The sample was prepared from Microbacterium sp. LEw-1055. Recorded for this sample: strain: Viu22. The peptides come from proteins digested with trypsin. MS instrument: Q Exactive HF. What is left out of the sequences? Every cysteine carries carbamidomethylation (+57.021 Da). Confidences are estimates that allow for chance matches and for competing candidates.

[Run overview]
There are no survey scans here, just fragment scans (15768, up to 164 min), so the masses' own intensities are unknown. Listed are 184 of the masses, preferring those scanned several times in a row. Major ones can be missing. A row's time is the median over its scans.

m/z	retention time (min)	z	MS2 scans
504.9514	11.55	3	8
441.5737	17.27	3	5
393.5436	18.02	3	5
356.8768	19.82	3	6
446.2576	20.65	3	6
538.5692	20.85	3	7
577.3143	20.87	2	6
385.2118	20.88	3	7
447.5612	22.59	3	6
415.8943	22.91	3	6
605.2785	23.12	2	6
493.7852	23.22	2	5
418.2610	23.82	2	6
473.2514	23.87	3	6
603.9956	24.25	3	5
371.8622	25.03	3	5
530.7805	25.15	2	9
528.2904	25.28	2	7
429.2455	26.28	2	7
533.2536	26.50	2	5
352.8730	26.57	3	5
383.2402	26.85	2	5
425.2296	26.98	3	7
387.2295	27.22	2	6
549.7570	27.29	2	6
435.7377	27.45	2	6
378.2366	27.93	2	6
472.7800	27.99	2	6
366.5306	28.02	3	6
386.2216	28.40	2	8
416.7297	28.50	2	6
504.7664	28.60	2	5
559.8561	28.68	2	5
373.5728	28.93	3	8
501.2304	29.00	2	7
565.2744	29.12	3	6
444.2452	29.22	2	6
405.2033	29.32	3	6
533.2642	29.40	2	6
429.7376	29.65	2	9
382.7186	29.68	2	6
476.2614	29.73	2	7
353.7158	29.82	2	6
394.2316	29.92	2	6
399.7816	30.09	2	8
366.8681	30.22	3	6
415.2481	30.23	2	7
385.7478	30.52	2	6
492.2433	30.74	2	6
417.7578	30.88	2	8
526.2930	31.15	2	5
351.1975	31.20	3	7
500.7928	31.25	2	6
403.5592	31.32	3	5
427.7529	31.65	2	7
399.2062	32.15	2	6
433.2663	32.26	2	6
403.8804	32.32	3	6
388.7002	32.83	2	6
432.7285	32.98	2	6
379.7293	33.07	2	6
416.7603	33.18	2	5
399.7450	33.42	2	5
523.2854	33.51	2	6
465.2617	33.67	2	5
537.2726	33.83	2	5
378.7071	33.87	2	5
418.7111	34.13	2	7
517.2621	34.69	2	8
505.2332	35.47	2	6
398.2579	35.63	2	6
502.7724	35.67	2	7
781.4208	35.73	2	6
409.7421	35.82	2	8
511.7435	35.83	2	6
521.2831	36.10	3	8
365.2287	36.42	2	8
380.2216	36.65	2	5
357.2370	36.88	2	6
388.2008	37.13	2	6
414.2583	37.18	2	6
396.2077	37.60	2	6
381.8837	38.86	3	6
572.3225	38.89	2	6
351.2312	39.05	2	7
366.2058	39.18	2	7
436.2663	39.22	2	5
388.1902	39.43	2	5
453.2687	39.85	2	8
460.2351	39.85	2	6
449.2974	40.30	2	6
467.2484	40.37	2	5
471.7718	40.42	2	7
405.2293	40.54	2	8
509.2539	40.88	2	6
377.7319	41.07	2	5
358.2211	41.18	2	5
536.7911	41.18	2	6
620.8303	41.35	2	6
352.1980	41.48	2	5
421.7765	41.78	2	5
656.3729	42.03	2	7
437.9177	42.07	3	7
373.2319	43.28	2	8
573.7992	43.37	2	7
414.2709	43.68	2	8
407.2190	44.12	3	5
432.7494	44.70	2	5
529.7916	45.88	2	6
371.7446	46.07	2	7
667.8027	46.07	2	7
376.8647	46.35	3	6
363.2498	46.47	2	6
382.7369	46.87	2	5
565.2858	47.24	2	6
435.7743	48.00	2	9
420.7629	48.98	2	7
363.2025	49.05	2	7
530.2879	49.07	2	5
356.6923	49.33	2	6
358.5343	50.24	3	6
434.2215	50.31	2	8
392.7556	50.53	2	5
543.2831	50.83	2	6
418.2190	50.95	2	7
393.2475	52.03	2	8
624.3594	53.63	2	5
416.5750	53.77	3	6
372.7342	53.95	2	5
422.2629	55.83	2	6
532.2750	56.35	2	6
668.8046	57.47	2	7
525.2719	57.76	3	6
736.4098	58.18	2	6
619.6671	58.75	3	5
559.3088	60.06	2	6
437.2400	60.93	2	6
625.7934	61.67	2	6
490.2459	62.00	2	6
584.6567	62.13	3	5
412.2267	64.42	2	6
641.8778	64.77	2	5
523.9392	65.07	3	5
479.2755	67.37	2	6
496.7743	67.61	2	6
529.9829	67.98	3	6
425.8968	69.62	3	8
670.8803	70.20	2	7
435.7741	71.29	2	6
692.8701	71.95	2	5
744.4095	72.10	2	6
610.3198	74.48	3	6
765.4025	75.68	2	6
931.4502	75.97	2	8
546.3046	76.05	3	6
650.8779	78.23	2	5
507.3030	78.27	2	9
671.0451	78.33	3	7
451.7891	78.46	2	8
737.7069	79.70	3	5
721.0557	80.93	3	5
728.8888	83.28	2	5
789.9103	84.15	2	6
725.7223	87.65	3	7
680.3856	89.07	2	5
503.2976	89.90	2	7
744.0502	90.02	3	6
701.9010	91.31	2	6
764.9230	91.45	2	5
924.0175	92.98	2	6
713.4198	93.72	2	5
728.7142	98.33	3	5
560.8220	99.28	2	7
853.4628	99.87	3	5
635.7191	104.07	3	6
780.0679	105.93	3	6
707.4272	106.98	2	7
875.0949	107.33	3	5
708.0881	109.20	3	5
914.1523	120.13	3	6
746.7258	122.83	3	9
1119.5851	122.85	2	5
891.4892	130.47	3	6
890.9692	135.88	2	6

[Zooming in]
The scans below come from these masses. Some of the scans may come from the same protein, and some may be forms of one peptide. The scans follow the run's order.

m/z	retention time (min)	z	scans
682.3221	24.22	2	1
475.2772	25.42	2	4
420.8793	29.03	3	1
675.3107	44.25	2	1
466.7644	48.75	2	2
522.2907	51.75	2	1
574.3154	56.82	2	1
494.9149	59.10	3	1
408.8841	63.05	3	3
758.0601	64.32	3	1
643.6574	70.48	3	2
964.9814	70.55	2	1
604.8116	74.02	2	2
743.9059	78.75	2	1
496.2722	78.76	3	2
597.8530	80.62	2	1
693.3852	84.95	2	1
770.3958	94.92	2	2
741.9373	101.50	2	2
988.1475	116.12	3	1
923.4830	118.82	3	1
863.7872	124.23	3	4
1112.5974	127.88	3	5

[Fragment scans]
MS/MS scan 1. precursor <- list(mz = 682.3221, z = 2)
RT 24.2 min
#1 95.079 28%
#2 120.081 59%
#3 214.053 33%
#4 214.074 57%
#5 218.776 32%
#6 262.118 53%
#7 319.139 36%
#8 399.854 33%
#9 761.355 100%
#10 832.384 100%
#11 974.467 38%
Proposed peptides: {"FNGAAAAGGEAGGSAR": "90%"}
Peak labels:
y9: 761.355
y10: 832.384
immonium F: 120.081
b2: 262.118
y12: 974.467
b3: 319.139

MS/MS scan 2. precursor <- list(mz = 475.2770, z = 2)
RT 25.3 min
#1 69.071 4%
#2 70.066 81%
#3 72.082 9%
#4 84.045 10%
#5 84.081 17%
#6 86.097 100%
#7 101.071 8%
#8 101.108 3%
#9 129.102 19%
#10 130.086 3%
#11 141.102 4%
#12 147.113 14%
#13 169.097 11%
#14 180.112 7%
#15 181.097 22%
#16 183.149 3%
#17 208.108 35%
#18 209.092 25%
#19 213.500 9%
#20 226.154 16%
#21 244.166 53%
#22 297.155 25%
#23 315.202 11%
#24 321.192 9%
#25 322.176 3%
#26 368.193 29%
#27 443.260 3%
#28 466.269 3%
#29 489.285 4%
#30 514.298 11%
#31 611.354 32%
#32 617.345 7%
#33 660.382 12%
Proposed peptides: {"QPIPAQAPK": "99%"}
Peak labels:
immonium L/I: 86.097
immonium P: 70.066
y2: 244.166
b2-18: 208.108
y6: 611.354
internal PAQA: 368.193
b2-17: 209.092
internal PAQ: 297.155
y1-18: 129.102
immonium K-17: 84.081
y2-18: 226.154
y1: 147.113
y5: 514.298
y3: 315.202
internal PA: 169.097
immonium Q-17: 84.045
b3-18: 321.192
a1: 101.071
b6-18: 617.345
b5-18: 489.285
internal PA-28: 141.102
b3-17: 322.176
p-18^2: 466.269
immonium K: 101.108
y1-17: 130.086
y4: 443.260

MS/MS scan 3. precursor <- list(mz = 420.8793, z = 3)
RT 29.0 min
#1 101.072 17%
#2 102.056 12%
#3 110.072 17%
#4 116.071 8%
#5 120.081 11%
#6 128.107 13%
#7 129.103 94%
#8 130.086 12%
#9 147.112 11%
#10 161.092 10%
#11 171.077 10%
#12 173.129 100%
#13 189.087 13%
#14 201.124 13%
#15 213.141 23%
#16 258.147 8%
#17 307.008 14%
Proposed peptides: {"TVTSEATTHWK": "60%", "something else": "40%"}
Peak labels:
a2: 173.129
y1-18: 129.103
immonium H: 110.072
b2: 201.124
immonium E: 102.056
y1-17: 130.086
y1: 147.112

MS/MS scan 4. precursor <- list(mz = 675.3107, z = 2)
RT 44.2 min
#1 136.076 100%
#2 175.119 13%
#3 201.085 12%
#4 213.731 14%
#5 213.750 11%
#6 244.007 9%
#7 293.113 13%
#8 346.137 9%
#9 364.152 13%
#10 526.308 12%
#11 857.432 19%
Proposed peptides: {"EAYEAMETHLR": "99%"}
Peak labels:
immonium Y: 136.076
y7: 857.432
internal YE: 293.113
y1: 175.119
b3: 364.152
b2: 201.085
y4: 526.308
b3-18: 346.137

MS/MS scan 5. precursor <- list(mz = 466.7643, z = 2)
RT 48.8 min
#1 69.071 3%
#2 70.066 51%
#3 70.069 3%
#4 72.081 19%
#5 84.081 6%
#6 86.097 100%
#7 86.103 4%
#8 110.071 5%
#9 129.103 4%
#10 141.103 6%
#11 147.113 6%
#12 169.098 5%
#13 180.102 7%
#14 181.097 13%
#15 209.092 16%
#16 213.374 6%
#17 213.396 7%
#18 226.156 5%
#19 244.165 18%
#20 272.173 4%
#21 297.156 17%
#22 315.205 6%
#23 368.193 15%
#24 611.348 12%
Compared with scan 2, this peptide measures about 17.03 Da lighter. Recurring here: that scan's y1, y2, y3 and y6.
Proposed peptides: {"(-17.03)-QPIPAQAPK": "99%"}
Peak labels:
immonium L/I: 86.097
immonium P: 70.066
y2: 244.165
internal PAQ: 297.156
b2: 209.092
internal PAQA: 368.193
a2: 181.097
y6: 611.348
y1: 147.113
internal PA-28: 141.103
y3: 315.205
immonium K-17: 84.081
internal PA: 169.098
y2-18: 226.156
y1-18: 129.103

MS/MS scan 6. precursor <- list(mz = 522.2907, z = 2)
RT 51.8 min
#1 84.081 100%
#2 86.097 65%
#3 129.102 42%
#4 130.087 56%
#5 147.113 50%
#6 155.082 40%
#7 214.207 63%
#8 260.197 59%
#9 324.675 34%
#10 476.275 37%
Proposed peptides: {"PGNLSVTDLK": "90%"}
Peak labels:
immonium K-17: 84.081
immonium L/I: 86.097
y2: 260.197
y1-17: 130.087
y1: 147.113
y1-18: 129.102
b2: 155.082
y4: 476.275

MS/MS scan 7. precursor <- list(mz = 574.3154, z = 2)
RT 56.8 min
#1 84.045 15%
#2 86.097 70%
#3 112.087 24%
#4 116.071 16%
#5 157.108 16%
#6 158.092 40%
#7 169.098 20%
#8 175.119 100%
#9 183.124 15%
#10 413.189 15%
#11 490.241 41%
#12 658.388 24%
Proposed peptides: {"RAFDLLQER": "90%"}
From: Succinate-semialdehyde dehydrogenase (RSA3_17190, A0A147F2Q1, Microbacterium testaceum)
Peak labels:
y1: 175.119
immonium L/I: 86.097
b4: 490.241
y1-17: 158.092
immonium R-17: 112.087
y5: 658.388
y1-18: 157.108
immonium E-18: 84.045

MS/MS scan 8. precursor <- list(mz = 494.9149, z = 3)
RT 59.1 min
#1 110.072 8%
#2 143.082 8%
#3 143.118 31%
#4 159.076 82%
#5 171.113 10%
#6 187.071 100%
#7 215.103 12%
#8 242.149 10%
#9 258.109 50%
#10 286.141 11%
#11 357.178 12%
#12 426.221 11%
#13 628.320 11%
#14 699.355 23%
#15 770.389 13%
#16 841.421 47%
Proposed peptides: {"DAVDAAVAAATTHGGR": "90%"}
Peak labels:
b2: 187.071
a2: 159.076
internal DAA: 258.109
y9: 841.421
internal AV-28: 143.118
y7: 699.355
y8: 770.389
internal AVDA: 357.178
internal VD: 215.103
b3: 286.141
y6: 628.320
y4: 426.221
internal AV: 171.113
internal AAV: 242.149
internal AA: 143.082
immonium H: 110.072

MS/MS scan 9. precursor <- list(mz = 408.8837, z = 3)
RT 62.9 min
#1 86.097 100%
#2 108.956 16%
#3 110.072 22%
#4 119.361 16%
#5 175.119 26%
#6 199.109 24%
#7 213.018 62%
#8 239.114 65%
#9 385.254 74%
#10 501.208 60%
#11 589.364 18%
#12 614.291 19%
Proposed peptides: {"THFDIPEPIR": "99%"}
Peak labels:
immonium L/I: 86.097
y3: 385.254
b2: 239.114
b4: 501.208
y1: 175.119
immonium H: 110.072
b5: 614.291

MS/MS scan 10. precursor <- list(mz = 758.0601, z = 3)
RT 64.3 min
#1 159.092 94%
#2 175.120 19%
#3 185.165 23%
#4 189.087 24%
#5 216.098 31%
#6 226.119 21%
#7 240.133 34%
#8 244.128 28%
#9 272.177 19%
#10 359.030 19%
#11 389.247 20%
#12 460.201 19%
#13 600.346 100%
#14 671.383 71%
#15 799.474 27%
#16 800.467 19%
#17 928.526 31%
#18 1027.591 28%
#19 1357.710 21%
Proposed peptides: {"TDKDGVWIDSQVEKAPNLTR": "90%"}
Peak labels:
y5: 600.346
immonium W: 159.092
y6: 671.383
internal SQ: 216.098
y8: 928.526
internal DK: 244.128
y9: 1027.591
y7: 799.474
a2: 189.087
y12: 1357.710
y3: 389.247
y1: 175.120
b4: 460.201

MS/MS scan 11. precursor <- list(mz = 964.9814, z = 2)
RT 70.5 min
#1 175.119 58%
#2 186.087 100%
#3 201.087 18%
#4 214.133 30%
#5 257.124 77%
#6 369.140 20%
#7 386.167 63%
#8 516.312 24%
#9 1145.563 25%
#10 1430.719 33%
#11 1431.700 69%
Proposed peptides: {"ANAEIGDLDAEKADLIDR": "90%"}
Peak labels:
b2: 186.087
b3: 257.124
b4: 386.167
y1: 175.119
y13: 1430.719
y4: 516.312
b4-17: 369.140
internal AE: 201.087

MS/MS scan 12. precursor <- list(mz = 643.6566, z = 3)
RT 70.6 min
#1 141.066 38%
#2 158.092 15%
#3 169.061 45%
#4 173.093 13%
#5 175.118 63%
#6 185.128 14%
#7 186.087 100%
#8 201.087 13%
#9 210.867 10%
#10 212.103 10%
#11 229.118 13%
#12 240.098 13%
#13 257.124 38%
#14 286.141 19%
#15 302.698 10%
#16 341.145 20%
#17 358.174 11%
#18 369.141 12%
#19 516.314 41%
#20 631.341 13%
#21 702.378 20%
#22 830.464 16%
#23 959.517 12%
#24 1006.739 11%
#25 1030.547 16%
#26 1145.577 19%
Same neutral mass as scan 11, at another charge and at about the same time. Shared peaks include scan 11's b2, b3, y1 and y4.
Proposed peptides: {"ANAEIGDLDAEKADLIDR": "99%"}
Peak labels:
b2: 186.087
y1: 175.118
b2-17: 169.061
y4: 516.314
b3: 257.124
y6: 702.378
y10: 1145.577
internal IGD: 286.141
y7: 830.464
y9: 1030.547
a2: 158.092
internal AE-28: 173.093
internal AE: 201.087
internal DL: 229.118
b3-17: 240.098
y5: 631.341
b4-17: 369.141
y8: 959.517

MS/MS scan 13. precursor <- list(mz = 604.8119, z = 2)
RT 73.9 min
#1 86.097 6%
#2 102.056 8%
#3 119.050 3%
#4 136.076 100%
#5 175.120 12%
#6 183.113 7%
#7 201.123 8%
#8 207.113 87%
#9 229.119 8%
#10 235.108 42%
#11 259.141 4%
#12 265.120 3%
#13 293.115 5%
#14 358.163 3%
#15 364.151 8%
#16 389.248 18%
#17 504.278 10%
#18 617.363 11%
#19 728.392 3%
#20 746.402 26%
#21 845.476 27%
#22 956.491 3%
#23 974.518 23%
Proposed peptides: {"AYEVELDLTR": "99%"}
Peak labels:
immonium Y: 136.076
a2: 207.113
b2: 235.108
y7: 845.476
y6: 746.402
y8: 974.518
y3: 389.248
y1: 175.120
y5: 617.363
y4: 504.278
internal EV-28: 201.123
b3: 364.151
immonium E: 102.056
internal EV: 229.119
immonium L/I: 86.097
internal YE: 293.115
y2-17: 259.141
internal EVE: 358.163
y6-18: 728.392
internal YE-28: 265.120

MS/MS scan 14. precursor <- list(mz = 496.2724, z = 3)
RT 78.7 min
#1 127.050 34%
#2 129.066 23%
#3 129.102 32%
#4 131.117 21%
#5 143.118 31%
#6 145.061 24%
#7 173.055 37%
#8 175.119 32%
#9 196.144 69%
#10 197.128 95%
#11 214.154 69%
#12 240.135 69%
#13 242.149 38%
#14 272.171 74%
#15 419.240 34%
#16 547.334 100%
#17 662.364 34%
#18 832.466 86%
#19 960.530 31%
Proposed peptides: {"DGLQIQGLDKFPR": "99%"}
Peak labels:
y4: 547.334
y7: 832.466
y2: 272.171
internal LQ-28: 214.154
internal LQ: 242.149
b2: 173.055
y5: 662.364
y3: 419.240
y1: 175.119
y8: 960.530
a2: 145.061

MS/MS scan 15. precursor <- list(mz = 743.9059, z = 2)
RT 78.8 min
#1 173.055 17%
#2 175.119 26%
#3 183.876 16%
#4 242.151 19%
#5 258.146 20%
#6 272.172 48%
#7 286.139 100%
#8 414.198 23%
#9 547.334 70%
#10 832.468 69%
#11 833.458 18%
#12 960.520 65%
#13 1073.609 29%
The same neutral mass as scan 14, in a different charge state and at about the same time. Recurring here: scan 14's b2, y1, y2, y4, y7 and y8.
Proposed peptides: {"DGLQIQGLDKFPR": "99%"}
Peak labels:
b3: 286.139
y4: 547.334
y7: 832.468
y8: 960.520
y2: 272.172
y9: 1073.609
y1: 175.119
b4: 414.198
a3: 258.146
internal LQ: 242.151
b2: 173.055

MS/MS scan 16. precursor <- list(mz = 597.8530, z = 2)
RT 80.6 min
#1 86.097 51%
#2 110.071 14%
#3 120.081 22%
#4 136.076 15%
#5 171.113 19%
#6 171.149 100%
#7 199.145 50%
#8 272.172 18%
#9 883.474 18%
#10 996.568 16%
Proposed peptides: {"VVLATGPWVPR": "90%"}
Peak labels:
a2: 171.149
immonium L/I: 86.097
b2: 199.145
y8: 883.474
y2: 272.172
y9: 996.568

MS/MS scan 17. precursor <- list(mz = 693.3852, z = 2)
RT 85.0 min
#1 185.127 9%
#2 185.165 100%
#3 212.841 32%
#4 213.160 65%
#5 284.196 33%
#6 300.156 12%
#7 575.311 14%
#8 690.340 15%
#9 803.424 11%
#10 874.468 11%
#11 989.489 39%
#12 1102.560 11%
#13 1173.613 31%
Proposed peptides: {"VIALDALDAETVR": "99%"}
Peak labels:
a2: 185.165
b2: 213.160
y9: 989.489
b3: 284.196
y11: 1173.613
y6: 690.340
y5: 575.311
internal ALD: 300.156
y10: 1102.560
y7: 803.424
y8: 874.468
internal IA: 185.127

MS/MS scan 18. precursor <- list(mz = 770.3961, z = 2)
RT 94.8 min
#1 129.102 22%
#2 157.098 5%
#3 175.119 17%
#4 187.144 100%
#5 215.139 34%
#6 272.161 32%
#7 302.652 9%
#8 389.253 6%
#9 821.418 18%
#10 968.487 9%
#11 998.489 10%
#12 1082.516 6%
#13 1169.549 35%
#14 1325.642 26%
Proposed peptides: {"TIGVSNFTEAMLTR": "99%"}
Peak labels:
a2: 187.144
b2: 215.139
b3: 272.161
y12: 1325.642
internal GV-28: 129.102
y7: 821.418
y1: 175.119
y8: 968.487
y3: 389.253
internal GV: 157.098

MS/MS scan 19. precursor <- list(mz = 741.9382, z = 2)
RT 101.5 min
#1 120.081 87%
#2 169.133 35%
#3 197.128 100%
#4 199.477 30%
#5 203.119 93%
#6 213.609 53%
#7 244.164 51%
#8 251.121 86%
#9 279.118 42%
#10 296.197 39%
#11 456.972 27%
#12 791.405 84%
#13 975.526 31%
Proposed peptides: {"VPVVLAIPYDVAAR": "90%"}
Peak labels:
b2: 197.128
y7: 791.405
b3: 296.197
a2: 169.133
y9: 975.526

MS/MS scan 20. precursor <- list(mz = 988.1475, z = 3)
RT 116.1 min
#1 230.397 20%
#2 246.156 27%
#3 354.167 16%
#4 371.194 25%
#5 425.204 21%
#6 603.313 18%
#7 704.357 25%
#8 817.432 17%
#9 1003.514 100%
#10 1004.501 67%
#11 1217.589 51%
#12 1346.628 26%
Proposed peptides: {"QELAASSLDAQFNQLEDVGELTEVEAR": "90%"}
Peak labels:
y9: 1003.514
y11: 1217.589
y2: 246.156
y12: 1346.628
y6: 704.357
b3: 371.194
b4-17: 425.204
y5: 603.313
y7: 817.432
b3-17: 354.167

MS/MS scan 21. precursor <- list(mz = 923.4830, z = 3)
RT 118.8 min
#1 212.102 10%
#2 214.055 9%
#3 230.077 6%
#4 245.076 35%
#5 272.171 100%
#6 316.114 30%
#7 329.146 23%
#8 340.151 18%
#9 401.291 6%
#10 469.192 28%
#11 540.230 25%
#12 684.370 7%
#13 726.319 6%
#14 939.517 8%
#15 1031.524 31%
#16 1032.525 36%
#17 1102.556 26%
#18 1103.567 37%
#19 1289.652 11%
Proposed peptides: {"NDVLAANYPFATIEPNVGVVSLPDPR": "60%", "something else": "40%"}
Peak labels:
y2: 272.171
b3: 329.146
y9: 939.517
y6: 684.370
b2: 230.077

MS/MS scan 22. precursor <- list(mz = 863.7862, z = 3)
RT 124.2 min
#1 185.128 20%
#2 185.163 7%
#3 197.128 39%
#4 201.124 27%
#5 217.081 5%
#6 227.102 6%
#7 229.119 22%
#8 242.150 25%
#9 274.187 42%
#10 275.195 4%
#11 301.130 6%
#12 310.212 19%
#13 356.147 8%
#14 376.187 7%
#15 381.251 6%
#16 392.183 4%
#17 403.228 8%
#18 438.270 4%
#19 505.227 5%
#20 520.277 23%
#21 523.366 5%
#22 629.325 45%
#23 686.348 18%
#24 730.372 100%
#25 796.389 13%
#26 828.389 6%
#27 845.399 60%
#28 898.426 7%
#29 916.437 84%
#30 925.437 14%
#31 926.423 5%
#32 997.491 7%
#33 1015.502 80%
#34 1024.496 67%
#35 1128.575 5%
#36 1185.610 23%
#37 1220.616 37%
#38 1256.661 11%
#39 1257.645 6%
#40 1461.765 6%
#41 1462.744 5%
Proposed peptides: {"DLFEKYEVPVLAGIVADTPEEVR": "99%"}
Peak labels:
y6: 730.372
y8: 916.437
y9: 1015.502
b8: 1024.496
y7: 845.399
y5: 629.325
y2: 274.187
internal VP: 197.128
b10: 1220.616
a2: 201.124
internal LAG: 242.150
y11: 1185.610
internal KYEV: 520.277
b2: 229.119
internal LA: 185.128
internal PVL: 310.212
b7: 925.437
b6: 796.389
y12: 1256.661
y3: 403.228
internal PEE: 356.147
y9-18: 997.491
b3: 376.187
y8-18: 898.426
internal PE: 227.102
internal PVLA: 381.251
b13: 1461.765
b4: 505.227
y10: 1128.575
internal DT: 217.081
internal PVLAG: 438.270
internal YEV: 392.183

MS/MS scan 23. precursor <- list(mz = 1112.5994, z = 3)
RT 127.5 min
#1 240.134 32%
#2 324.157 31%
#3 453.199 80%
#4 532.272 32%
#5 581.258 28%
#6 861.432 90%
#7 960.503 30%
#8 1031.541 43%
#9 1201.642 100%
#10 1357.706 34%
Proposed peptides: {"IGTVLPQTGSLAFLGPPEEAGVGLAVTEVNEAAK": "60%", "something else": "40%"}
Peak labels:
y12: 1201.642
y8: 861.432
internal PPEE: 453.199
y10: 1031.541
y5: 532.272
internal PPE: 324.157
y9: 960.503
internal PPEEAG: 581.258

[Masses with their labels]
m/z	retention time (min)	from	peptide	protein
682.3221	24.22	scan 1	FNGAAAAGGEAGGSAR	-
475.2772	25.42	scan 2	QPIPAQAPK	-
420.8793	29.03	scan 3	TVTSEATTHWK (uncertain)	-
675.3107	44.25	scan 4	EAYEAMETHLR	-
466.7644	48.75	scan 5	(-17.03)-QPIPAQAPK	-
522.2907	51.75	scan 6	PGNLSVTDLK	-
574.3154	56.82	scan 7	RAFDLLQER	Succinate-semialdehyde dehydrogenase (A0A147F2Q1)
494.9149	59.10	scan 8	DAVDAAVAAATTHGGR	-
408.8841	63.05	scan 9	THFDIPEPIR	-
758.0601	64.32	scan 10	TDKDGVWIDSQVEKAPNLTR	-
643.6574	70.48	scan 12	ANAEIGDLDAEKADLIDR	-
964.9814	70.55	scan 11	ANAEIGDLDAEKADLIDR	-
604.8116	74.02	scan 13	AYEVELDLTR	-
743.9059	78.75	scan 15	DGLQIQGLDKFPR	-
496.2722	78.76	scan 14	DGLQIQGLDKFPR	-
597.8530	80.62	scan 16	VVLATGPWVPR	-
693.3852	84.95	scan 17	VIALDALDAETVR	-
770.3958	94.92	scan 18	TIGVSNFTEAMLTR	-
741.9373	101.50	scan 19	VPVVLAIPYDVAAR	-
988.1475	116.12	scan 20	QELAASSLDAQFNQLEDVGELTEVEAR	-
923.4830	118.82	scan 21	NDVLAANYPFATIEPNVGVVSLPDPR (uncertain)	-
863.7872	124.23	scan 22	DLFEKYEVPVLAGIVADTPEEVR	-
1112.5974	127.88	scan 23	IGTVLPQTGSLAFLGPPEEAGVGLAVTEVNEAAK (uncertain)	-